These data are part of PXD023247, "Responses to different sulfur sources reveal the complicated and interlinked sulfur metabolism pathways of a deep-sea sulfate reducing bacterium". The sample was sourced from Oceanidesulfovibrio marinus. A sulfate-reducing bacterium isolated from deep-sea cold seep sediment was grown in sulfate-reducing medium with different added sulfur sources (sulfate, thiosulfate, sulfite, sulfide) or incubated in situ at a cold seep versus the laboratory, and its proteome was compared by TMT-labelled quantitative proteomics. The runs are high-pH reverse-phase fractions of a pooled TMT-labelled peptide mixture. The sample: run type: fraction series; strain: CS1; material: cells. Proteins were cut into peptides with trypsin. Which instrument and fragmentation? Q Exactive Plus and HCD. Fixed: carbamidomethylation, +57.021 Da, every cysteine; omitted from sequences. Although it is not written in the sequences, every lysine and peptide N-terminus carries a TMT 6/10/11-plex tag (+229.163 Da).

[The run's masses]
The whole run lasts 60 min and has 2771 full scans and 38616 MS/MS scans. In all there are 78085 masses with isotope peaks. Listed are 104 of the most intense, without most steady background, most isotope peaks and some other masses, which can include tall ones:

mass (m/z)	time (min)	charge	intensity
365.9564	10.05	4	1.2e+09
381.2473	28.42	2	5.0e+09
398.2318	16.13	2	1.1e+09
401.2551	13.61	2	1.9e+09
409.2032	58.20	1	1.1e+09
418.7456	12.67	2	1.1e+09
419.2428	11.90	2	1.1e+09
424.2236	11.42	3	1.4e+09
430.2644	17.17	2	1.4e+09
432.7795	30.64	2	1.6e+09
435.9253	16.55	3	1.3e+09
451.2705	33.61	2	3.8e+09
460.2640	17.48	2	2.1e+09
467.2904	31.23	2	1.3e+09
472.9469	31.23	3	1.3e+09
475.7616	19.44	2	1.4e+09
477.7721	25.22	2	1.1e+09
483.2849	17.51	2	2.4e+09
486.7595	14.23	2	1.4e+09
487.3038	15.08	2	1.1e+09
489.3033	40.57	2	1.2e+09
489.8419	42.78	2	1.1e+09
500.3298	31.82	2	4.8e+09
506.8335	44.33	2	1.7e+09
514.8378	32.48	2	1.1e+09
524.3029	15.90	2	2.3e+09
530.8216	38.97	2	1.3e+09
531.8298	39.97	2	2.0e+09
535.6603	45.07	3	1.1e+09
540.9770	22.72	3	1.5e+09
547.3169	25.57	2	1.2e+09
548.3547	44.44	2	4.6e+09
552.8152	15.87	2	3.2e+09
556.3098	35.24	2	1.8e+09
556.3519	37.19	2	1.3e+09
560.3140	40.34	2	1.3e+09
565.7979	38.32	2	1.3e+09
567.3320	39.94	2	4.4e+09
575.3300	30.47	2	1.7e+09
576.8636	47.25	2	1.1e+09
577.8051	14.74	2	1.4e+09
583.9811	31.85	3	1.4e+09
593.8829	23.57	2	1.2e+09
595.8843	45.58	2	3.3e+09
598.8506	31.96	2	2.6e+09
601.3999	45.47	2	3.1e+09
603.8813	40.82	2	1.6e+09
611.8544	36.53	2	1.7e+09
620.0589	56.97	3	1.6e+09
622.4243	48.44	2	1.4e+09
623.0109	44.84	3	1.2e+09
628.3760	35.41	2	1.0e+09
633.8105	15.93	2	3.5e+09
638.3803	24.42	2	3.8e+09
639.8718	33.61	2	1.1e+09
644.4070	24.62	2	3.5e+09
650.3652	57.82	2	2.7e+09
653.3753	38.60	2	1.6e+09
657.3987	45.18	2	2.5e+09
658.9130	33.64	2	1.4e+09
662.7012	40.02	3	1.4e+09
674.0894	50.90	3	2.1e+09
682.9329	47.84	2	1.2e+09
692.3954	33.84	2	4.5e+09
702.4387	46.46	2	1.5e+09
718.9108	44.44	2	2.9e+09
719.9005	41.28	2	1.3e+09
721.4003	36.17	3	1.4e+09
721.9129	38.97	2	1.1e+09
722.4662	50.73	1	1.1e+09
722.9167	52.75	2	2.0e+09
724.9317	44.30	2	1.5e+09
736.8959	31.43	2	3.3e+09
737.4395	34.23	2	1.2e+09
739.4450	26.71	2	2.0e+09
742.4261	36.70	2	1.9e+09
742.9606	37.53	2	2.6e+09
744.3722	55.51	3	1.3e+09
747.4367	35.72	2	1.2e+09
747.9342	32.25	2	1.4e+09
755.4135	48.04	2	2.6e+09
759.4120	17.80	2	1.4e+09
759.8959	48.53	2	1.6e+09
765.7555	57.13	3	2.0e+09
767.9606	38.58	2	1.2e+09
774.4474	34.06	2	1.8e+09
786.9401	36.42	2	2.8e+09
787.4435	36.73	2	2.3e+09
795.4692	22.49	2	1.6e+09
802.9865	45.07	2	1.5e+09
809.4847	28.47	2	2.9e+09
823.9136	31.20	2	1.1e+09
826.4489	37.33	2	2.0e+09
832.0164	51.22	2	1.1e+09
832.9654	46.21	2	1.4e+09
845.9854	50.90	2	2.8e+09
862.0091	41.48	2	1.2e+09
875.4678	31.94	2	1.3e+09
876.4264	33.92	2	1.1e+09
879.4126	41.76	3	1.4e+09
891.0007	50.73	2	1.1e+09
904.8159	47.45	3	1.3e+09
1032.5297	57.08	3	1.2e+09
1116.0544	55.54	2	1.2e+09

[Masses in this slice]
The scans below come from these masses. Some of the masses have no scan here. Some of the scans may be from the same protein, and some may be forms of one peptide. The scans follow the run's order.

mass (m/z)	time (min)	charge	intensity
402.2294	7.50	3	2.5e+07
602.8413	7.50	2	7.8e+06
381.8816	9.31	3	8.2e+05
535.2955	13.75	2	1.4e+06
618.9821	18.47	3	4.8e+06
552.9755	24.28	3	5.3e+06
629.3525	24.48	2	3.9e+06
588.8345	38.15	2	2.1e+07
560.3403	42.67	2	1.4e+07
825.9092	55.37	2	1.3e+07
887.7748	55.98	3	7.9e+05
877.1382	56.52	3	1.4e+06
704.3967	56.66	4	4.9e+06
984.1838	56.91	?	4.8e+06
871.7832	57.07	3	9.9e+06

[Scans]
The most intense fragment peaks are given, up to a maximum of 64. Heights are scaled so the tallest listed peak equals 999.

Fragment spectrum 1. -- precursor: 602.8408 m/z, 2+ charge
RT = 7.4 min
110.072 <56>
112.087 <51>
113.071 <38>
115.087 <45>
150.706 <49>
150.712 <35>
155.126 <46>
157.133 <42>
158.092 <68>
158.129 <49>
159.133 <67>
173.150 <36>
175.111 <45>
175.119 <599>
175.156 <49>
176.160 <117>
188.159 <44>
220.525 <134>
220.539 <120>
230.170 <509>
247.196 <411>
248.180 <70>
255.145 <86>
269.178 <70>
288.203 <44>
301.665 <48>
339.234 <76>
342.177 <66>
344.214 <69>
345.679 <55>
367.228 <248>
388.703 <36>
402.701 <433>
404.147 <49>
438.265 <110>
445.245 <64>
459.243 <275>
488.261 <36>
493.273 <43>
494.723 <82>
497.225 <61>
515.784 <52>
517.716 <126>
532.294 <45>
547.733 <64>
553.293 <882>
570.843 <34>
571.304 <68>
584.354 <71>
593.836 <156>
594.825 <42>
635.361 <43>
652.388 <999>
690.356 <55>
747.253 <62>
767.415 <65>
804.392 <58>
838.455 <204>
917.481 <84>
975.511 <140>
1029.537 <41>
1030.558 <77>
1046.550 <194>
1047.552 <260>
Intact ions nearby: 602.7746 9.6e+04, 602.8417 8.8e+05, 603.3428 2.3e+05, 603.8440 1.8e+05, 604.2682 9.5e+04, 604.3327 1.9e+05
Peaks accounted for:
y1 +R	175.12
y2 +I	288.20
y5 +HNL	652.39
y6 +D	767.42
y7 +A	838.46
b1 +H	367.23
b2 +A	438.27
b3 +D	553.29
b4 +H	690.36
b4(2+)	345.68
b5 +N	804.39
b5(2+)	402.70
b6 +L	917.48
b6(2+)	459.24
b7 +I	1030.56
b7(2+)	515.78
y1-NH3	158.09
y5-NH3	635.36
a1	339.23
parent-H2O(2+)	593.84
immonium H	110.07
immonium R-NH3	112.09
intact tag	230.17
Assignment: HADHNLIR
ID confidence: 99%
Other candidates: nothing close
Protein: Phosphoesterase (DQK91_03135, A0A6P1ZMM7)

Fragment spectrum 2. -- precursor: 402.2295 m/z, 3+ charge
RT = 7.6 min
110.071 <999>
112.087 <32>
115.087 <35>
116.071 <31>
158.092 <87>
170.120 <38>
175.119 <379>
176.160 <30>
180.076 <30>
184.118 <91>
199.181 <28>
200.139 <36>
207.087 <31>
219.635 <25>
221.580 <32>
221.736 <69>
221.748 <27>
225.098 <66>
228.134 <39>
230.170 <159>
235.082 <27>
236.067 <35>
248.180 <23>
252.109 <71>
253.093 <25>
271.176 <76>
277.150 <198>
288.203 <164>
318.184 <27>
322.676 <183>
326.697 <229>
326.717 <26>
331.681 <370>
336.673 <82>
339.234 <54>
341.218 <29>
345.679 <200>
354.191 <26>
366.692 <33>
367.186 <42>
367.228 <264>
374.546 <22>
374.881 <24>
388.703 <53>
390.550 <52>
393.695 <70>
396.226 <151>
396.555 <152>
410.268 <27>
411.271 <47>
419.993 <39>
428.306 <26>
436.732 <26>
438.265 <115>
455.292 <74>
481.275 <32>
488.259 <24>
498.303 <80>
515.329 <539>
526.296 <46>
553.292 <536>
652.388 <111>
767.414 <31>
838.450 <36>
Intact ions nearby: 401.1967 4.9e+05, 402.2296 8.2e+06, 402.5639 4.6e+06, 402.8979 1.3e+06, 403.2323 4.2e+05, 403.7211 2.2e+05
Same neutral mass as scan 1, in a different charge state and at about the same time. Shared peaks include that scan's b2, b3, b4(2+), y1, y2, y5, y6 and y7.
Peaks accounted for:
y1 +R	175.12
y2 +I	288.20
y4 +NL	515.33
y5 +H	652.39
y5(2+)	326.70
y6 +D	767.41
y7 +A	838.45
b1 +H	367.23
b1(2+)	184.12
b2 +A	438.27
b2(2+)	219.64
b3 +D	553.29
b3(2+)	277.15
b4(2+) +H	345.68
y1-NH3	158.09
y2-NH3	271.18
y4-NH3	498.30
y5-NH3(2+)	318.18
b4-H2O(2+)	336.67
b5-H2O(2+)	393.70
a1	339.23
a2	410.27
parent-H2O(3+)	396.23
parent-NH3(3+)	396.56
int(NL-CO)	200.14
int(DH-CO)	225.10
int(NL)	228.13
int(HN)	252.11
int(DH)	253.09
int(NLI)	341.22
immonium H	110.07
immonium R-NH3	112.09
intact tag	230.17
Assignment: HADHNLIR
ID confidence: 99%
Other candidates: nothing close
Protein: Phosphoesterase (DQK91_03135, A0A6P1ZMM7)

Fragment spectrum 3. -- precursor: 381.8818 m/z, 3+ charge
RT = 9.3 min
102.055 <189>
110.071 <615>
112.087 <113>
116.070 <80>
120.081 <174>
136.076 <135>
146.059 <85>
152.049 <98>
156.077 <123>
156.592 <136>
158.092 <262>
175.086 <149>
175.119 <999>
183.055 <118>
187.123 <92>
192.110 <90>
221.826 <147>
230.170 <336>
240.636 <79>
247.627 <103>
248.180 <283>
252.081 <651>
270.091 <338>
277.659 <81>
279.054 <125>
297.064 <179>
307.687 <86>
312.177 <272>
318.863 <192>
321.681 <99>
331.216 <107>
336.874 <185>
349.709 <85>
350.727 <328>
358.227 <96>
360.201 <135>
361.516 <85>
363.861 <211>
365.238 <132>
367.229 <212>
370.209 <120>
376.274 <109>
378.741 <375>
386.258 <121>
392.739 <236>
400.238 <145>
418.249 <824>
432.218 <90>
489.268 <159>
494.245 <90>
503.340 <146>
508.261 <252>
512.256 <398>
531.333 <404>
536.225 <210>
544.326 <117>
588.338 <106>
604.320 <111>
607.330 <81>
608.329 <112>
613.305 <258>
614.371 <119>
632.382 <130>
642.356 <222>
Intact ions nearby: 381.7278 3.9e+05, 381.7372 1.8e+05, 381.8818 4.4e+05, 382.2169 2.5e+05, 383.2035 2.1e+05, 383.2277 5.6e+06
Peaks accounted for:
y1 +R	175.12
y2 +H	312.18
y2(2+)	156.59
y3(2+) +A	192.11
y4 +E	512.26
y5 +T	613.31
b1 +T	331.22
b2 +S	418.25
b3 +L	531.33
b4 +T	632.38
y1-NH3	158.09
y4-H2O	494.25
y4-H2O(2+)	247.63
b2-H2O	400.24
b4-H2O	614.37
a3	503.34
immonium E	102.06
immonium H	110.07
immonium R-NH3	112.09
intact tag	230.17
Assignment: TSLTEAHR
ID confidence: 99%
Other candidates: nothing close
Protein: Type II secretion system protein GspE N-terminal domain-containing protein (E8L03_06720, A0ABX6NER7)

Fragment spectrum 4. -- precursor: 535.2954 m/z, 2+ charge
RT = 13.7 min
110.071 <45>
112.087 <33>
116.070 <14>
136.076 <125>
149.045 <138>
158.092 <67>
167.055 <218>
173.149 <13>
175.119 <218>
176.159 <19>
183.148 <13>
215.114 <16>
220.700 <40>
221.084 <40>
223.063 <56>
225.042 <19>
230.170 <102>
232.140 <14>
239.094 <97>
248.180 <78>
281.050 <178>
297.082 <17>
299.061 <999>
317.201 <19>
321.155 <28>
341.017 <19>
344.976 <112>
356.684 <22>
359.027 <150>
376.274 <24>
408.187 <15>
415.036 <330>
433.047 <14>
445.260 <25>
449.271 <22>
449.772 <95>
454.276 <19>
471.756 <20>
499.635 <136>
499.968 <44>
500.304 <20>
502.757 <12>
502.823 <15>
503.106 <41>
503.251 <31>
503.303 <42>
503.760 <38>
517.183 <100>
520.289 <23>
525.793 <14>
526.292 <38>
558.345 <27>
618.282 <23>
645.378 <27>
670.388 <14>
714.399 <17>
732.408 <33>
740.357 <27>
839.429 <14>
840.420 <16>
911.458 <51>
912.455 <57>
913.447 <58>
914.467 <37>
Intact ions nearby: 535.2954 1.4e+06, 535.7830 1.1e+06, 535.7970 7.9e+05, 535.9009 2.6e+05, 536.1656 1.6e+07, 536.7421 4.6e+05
Peaks accounted for:
y1 +R	175.12
b1 +S	317.20
b2 +Q	445.26
b3 +L	558.35
b4 +S	645.38
b5 +S	732.41
y1-NH3	158.09
y2-NH3	321.16
y3-NH3	408.19
b5-H2O	714.40
parent-H2O(2+)	526.29
immonium R-NH3	112.09
immonium Y	136.08
intact tag	230.17
Assignment: SQLSSYR
ID confidence: 90%
Other candidates: nothing close
Protein: Type II secretion system protein GspE N-terminal domain-containing protein (E8L03_06720, A0ABX6NER7)

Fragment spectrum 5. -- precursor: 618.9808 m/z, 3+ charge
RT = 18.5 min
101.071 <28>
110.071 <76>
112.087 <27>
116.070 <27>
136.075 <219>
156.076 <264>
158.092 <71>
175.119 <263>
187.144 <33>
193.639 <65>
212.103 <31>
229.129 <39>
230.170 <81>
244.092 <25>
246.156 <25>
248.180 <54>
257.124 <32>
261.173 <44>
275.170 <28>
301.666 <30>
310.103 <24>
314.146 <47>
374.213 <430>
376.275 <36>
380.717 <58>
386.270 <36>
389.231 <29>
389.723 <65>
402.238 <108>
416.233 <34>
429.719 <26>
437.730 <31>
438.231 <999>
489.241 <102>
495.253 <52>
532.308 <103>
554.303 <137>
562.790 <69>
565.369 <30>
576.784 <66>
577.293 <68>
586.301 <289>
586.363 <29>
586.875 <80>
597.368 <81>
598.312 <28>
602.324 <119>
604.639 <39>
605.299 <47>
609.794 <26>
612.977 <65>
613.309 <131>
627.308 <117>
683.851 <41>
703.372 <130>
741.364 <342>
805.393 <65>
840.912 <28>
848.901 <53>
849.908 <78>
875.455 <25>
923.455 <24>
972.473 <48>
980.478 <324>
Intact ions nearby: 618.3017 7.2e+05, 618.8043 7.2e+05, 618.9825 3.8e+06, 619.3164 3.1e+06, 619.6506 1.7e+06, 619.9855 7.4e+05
Peaks accounted for:
y1 +R	175.12
y2 +A	246.16
y3 +Q	374.21
y4 +D	489.24
y5 +L	602.32
y5(2+)	301.67
y6 +T	703.37
y8 +GY	923.46
y9 +G	980.48
b1 +R	386.27
b1(2+)	193.64
b2(2+) +Y	275.17
b4(2+) +PN	380.72
b5 +D	875.46
b5(2+)	438.23
b7(2+) +GG	495.25
b8(2+) +Y	576.78
b9(2+) +T	627.31
b10(2+) +L	683.85
b11(2+) +D	741.36
b12(2+) +Q	805.39
b13(2+) +A	840.91
y1-NH3	158.09
y2-NH3	229.13
b2-NH3	532.31
b5-NH3(2+)	429.72
b7-NH3	972.47
parent-H2O(3+)	612.98
parent-NH3(3+)	613.31
int(PN)	212.10
int(DQ)	244.09
immonium Q	101.07
immonium R-NH3	112.09
immonium Y	136.08
intact tag	230.17
Assignment: RYPNDGGYTLDQAR
ID confidence: 99%
Other candidates: nothing close
Protein: GTPase HflX (hflX, A0ABX6NIN2)

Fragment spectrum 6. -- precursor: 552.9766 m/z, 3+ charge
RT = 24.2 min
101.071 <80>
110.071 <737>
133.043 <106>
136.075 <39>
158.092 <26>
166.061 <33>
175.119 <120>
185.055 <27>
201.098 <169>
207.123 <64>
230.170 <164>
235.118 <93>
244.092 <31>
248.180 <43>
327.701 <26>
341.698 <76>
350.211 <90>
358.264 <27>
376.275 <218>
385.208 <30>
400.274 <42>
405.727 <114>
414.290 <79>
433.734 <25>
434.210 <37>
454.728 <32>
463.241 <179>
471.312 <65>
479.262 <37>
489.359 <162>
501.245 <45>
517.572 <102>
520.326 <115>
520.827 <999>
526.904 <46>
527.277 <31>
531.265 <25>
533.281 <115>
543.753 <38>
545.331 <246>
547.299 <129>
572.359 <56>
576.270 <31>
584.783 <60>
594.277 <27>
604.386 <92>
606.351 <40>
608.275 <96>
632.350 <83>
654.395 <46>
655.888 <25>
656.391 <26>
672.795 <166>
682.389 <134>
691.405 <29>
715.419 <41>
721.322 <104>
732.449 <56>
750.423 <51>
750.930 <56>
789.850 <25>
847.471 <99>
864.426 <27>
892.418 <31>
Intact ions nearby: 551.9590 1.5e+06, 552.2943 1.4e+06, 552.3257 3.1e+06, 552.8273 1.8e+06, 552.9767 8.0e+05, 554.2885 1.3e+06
Peaks accounted for:
y1 +K	376.28
y2 +L	489.36
y3 +D	604.39
y4 +Q	732.45
y5 +D	847.47
b2 +LA	414.29
b3 +M	545.33
b4 +H	682.39
b4(2+)	341.70
b5(2+) +Q	405.73
b6(2+) +D	463.24
b8(2+) +QD	584.78
y1-H2O	358.26
y4-NH3	715.42
y6-H2O(2+)	479.26
b6-NH3(2+)	454.73
b8-NH3(2+)	576.27
a4	654.40
parent-NH3(3+)	547.30
int(QD)	244.09
immonium Q	101.07
immonium H	110.07
intact tag	230.17
Assignment: LAMHQDQDLK
ID confidence: 99%
Other candidates: nothing close
Protein: ABC transporter substrate-binding protein (E8L03_18660, A0ABX6NM77)

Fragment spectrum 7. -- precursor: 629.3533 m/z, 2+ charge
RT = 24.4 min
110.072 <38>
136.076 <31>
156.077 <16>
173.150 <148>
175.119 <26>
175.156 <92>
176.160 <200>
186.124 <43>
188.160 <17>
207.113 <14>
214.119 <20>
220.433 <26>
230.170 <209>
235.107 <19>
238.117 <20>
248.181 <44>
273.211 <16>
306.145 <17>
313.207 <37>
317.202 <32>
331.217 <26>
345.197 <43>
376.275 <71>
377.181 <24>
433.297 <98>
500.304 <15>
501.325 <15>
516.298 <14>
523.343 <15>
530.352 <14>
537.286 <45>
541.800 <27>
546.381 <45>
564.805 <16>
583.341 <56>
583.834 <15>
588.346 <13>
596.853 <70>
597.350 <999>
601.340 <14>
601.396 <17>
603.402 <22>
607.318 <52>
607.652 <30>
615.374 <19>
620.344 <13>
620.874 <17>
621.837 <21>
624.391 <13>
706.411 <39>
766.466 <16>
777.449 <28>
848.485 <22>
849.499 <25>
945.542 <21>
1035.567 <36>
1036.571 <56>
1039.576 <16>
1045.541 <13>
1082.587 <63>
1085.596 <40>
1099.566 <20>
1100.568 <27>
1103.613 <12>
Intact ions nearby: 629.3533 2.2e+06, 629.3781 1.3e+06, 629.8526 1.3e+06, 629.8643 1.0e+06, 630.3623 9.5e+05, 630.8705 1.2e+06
Peaks accounted for:
y1 +K	376.28
y2 +G	433.30
y3 +L	546.38
y4 +G	603.40
y5 +Y	766.47
b1 +D	345.20
y6-CH4SO	849.50
a1	317.20
parent-CH4SO(2+)	597.35
parent-H2O(2+)	620.34
immonium Y	136.08
intact tag	230.17
Assignment: DM[Oxidation]YGLGK
ID confidence: 90%
Other candidates: nothing close
Protein: ABC transporter substrate-binding protein (E8L03_18660, A0ABX6NM77)

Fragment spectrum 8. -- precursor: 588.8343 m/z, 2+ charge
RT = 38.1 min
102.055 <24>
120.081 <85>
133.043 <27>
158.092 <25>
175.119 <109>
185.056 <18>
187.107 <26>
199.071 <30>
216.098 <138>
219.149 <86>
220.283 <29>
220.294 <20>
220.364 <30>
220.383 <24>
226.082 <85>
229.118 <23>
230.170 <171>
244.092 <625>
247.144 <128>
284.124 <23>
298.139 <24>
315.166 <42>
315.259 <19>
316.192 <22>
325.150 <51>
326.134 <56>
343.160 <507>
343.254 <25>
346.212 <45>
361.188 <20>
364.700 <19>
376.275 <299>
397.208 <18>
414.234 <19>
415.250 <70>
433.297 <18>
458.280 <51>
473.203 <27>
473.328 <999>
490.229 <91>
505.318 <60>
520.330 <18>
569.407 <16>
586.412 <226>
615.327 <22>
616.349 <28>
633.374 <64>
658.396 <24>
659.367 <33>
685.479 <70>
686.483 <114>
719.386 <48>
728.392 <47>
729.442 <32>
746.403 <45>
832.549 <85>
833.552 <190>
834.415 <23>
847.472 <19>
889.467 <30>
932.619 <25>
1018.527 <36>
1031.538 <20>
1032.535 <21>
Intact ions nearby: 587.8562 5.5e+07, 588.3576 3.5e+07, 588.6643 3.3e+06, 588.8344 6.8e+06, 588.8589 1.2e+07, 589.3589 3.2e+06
Peaks accounted for:
y1 +R	175.12
y6	719.39
y7 +D	834.42
b1 +L	343.25
b2 +D	458.28
b4 +SL	658.40
b6 +AC	889.47
y1-NH3	158.09
y5-NH3	615.33
a1	315.26
immonium C(cam)	133.04
intact tag	230.17
Assignment: LDSLACLR
ID confidence: 90%
Other candidates: nothing close
Protein: GTPase HflX (hflX, A0ABX6NIN2)
Probably co-isolated: ANPFSVADVQEK, 3+, precursor 588.33. Ions: y1 376.28, b2 415.25, y2 505.32, y3 633.37, b4 659.37, b5 746.40, y5 847.47, b8 1031.54

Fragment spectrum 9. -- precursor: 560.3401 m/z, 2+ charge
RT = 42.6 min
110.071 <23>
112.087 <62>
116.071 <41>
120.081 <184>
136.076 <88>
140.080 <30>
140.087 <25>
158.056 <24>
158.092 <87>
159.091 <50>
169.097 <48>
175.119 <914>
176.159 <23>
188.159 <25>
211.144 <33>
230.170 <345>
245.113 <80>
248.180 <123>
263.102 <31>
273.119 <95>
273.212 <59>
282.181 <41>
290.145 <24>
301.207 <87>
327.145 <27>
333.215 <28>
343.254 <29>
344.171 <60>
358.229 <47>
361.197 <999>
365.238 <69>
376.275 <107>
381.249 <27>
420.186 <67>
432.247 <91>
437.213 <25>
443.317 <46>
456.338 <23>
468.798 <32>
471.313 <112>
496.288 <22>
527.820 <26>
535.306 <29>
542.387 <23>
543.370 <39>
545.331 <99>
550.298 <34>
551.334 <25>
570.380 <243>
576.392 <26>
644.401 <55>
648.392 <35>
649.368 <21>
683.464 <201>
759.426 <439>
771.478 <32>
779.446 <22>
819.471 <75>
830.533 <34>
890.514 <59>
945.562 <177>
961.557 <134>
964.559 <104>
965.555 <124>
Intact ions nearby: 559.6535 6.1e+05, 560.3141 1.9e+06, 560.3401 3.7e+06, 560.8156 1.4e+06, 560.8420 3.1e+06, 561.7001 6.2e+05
Peaks accounted for:
y1 +R	175.12
y2 +D	290.15
y3 +F	437.21
y4 +L	550.30
y5 +V	649.37
y7 +GL	819.47
b1 +A	301.21
b2 +G	358.23
b3 +L	471.31
b4 +V	570.38
b5 +L	683.46
b6 +F	830.53
b7 +D	945.56
y1-NH3	158.09
y2-NH3	273.12
y3-NH3	420.19
a1	273.21
a3	443.32
a4	542.39
parent-H2O(2+)	551.33
immonium R-NH3	112.09
immonium F	120.08
intact tag	230.17
Assignment: AGLVLFDR
ID confidence: 99%
Other candidates: nothing close
Protein: GTPase HflX (hflX, A0ABX6NIN2)

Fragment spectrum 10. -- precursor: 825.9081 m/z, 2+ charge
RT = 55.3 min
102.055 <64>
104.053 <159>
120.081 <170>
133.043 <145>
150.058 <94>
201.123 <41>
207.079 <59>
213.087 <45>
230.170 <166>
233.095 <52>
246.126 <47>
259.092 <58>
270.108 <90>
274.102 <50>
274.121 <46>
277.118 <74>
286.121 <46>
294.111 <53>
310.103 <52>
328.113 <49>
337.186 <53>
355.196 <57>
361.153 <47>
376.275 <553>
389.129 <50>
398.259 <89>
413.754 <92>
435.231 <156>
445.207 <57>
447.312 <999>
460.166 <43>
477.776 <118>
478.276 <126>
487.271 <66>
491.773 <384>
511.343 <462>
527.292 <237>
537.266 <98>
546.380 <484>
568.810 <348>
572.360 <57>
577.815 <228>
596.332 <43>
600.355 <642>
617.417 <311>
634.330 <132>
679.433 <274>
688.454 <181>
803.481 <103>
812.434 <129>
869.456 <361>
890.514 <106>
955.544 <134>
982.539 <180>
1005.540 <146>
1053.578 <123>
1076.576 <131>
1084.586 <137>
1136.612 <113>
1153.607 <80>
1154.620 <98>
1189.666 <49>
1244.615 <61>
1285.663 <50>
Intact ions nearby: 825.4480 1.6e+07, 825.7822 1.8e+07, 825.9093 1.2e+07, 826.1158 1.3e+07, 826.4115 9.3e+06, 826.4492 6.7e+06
Peaks accounted for:
y1 +M	150.06
y2 +G	207.08
y3 +S	294.11
b2 +PA	398.26
b3 +L	511.34
b5 +PA	679.43
b7 +FE	955.54
b8 +E	1084.59
b9 +C	1244.62
immonium E	102.06
immonium M	104.05
immonium F	120.08
immonium C(cam)	133.04
intact tag	230.17
Assignment: PALPAFEECLSGM
ID confidence: 99%
Other candidates: nothing close
Protein: ABC transporter substrate-binding protein (E8L03_18660, A0ABX6NM77)

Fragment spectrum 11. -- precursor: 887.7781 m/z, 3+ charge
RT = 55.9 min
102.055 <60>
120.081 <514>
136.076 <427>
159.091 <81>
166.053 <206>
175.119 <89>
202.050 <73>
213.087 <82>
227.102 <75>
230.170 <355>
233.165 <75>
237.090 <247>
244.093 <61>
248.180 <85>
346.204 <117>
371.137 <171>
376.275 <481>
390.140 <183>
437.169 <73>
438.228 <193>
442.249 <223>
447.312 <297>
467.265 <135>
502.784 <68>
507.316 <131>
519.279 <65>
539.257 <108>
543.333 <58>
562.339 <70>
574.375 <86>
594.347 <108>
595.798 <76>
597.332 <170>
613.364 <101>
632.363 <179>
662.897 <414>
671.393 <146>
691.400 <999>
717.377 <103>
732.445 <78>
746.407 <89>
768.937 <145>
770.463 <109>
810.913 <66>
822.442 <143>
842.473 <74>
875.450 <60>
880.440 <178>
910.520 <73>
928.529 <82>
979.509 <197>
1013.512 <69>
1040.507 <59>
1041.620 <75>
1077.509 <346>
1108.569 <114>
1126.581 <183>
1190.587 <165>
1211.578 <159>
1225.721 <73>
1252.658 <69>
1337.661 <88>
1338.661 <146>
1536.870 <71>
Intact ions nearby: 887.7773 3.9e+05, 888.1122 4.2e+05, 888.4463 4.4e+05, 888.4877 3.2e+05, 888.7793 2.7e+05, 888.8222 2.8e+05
Peaks accounted for:
y1 +K	376.28
y2 +M	507.32
y3 +S	594.35
y4 +P	691.40
y4(2+)	346.20
y5 +M	822.44
y6 +W[Dioxidation]	1040.51
y8 +GN	1211.58
b3 +AM[Oxidation]A	519.28
b4 +L	632.36
b5 +N	746.41
b6 +E	875.45
b8 +SD	1077.51
b9 +I	1190.59
b10 +F	1337.66
b8-CH4SO	1013.51
int(GNW[Dioxidation])	390.14
immonium E	102.06
immonium F	120.08
immonium W	159.09
intact tag	230.17
Assignment: AM[Oxidation]ALNESDIFLGNW[Dioxidation]MPSMK
ID confidence: 90%
Other candidates: nothing close
Protein: ABC transporter substrate-binding protein (E8L03_18660, A0ABX6NM77)

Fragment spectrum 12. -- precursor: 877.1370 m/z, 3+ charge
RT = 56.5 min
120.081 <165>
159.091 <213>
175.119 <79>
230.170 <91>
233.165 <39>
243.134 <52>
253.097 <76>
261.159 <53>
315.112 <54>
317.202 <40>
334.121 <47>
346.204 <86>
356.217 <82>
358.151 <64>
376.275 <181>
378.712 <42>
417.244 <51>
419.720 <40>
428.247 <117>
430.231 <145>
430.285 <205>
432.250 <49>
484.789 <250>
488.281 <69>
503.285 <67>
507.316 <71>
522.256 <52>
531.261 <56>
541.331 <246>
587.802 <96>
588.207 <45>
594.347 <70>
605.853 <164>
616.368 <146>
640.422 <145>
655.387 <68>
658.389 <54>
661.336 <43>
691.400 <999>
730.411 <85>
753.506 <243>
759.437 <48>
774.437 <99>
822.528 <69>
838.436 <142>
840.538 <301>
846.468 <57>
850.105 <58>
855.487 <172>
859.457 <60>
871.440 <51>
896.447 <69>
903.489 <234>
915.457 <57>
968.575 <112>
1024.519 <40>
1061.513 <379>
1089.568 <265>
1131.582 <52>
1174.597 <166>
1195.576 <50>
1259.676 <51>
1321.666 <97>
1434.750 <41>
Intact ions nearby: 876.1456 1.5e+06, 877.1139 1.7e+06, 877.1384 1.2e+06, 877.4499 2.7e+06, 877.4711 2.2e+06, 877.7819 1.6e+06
Peaks accounted for:
y1 +R	175.12
y3 +LE	417.24
y4 +A	488.28
y6 +GL	658.39
y7 +T	759.44
y8 +S	846.47
y9 +G	903.49
y10 +W	1089.57
y12 +GI	1259.68
b1 +S	317.20
b2 +I	430.29
b4 +PL	640.42
b5 +I	753.51
b6 +S	840.54
b6-H2O	822.53
int(PGC)	315.11
int(PGCSEG)	588.21
immonium W	159.09
intact tag	230.17
Assignment: SIPLISPGCSEGIWGSTGLALER
ID confidence: 99%
Other candidates: nothing close
Protein: Type II secretion system protein GspE N-terminal domain-containing protein (E8L03_06720, A0ABX6NER7)
Probably co-isolated: AMALNESDIFLGNWM[Oxidation]PSMK, 3+, precursor 877.12. Ions: y1 376.28, b2 432.25, b3 503.29, y2 507.32, y3 594.35, b4 616.37, y4 691.40, b5 730.41, y5 838.44, b6 859.46, y6 1024.52, b8 1061.51, b9 1174.60, y8 1195.58, b10 1321.67, b11 1434.75

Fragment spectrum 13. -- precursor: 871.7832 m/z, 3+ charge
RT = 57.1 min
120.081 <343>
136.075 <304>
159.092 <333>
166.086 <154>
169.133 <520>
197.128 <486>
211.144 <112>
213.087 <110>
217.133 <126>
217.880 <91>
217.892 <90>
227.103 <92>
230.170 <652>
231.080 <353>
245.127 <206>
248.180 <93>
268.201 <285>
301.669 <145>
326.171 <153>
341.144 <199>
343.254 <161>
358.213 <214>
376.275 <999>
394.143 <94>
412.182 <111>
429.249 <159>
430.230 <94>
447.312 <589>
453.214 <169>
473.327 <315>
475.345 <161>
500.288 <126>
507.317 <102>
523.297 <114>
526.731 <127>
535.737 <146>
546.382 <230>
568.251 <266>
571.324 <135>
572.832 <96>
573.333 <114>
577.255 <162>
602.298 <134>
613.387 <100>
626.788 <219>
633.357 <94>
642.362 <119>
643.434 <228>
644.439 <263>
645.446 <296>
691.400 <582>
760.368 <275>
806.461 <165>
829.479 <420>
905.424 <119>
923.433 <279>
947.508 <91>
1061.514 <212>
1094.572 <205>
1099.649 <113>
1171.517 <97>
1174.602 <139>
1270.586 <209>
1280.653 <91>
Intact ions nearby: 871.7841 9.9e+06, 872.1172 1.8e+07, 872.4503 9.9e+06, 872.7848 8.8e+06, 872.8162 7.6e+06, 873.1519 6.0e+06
Compared with scan 11, this peptide measures about 47.98 Da lighter. Recurring here: that scan's y1, y2 and y4.
Peaks accounted for:
y1 +K	376.28
y2 +M	507.32
y4 +PS	691.40
b8	1061.51
b9 +I	1174.60
immonium F	120.08
immonium W	159.09
intact tag	230.17
Assignment: AMALNESDIFLGNWMPSMK
ID confidence: 90%
Other candidates: nothing close
Protein: ABC transporter substrate-binding protein (E8L03_18660, A0ABX6NM77)

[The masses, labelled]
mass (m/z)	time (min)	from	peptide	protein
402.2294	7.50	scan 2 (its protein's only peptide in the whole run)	HADHNLIR	Phosphoesterase (A0A6P1ZMM7) (rests on one peptide)
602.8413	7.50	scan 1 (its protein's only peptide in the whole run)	HADHNLIR	Phosphoesterase (A0A6P1ZMM7) (rests on one peptide)
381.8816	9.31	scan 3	TSLTEAHR	Type II secretion system protein GspE N-terminal domain-containing protein (A0ABX6NER7)
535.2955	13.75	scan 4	SQLSSYR	Type II secretion system protein GspE N-terminal domain-containing protein (A0ABX6NER7)
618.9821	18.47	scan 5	RYPNDGGYTLDQAR	hflX
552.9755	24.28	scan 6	LAMHQDQDLK	ABC transporter substrate-binding protein (A0ABX6NM77)
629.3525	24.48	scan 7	DM[Oxidation]YGLGK	ABC transporter substrate-binding protein (A0ABX6NM77)
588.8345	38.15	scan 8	LDSLACLR	hflX
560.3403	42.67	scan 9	AGLVLFDR	hflX
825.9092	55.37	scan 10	PALPAFEECLSGM	ABC transporter substrate-binding protein (A0ABX6NM77)
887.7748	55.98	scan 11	AM[Oxidation]ALNESDIFLGNW[Dioxidation]MPSMK	ABC transporter substrate-binding protein (A0ABX6NM77)
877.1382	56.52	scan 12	SIPLISPGCSEGIWGSTGLALER	Type II secretion system protein GspE N-terminal domain-containing protein (A0ABX6NER7)
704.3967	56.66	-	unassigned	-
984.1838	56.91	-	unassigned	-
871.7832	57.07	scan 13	AMALNESDIFLGNWMPSMK	ABC transporter substrate-binding protein (A0ABX6NM77)

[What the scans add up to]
- Scans 3, 4 and 12: 3 peptides of Type II secretion system protein GspE N-terminal domain-containing protein (E8L03_06720, A0ABX6NER7). These scans cover residues 152-158, 362-369 and 394-416 of its 530 residues.
- Scans 5, 8 and 9: 3 peptides of GTPase HflX (hflX, A0ABX6NIN2). These scans cover residues 37-50, 127-134 and 285-292 of its 579 residues.
- Scans 6, 7, 10, 11 and 13: 4 peptides of ABC transporter substrate-binding protein (E8L03_18660, A0ABX6NM77). These scans cover residues 74-92, 166-172, 267-276 and 306-318 of its 318 residues.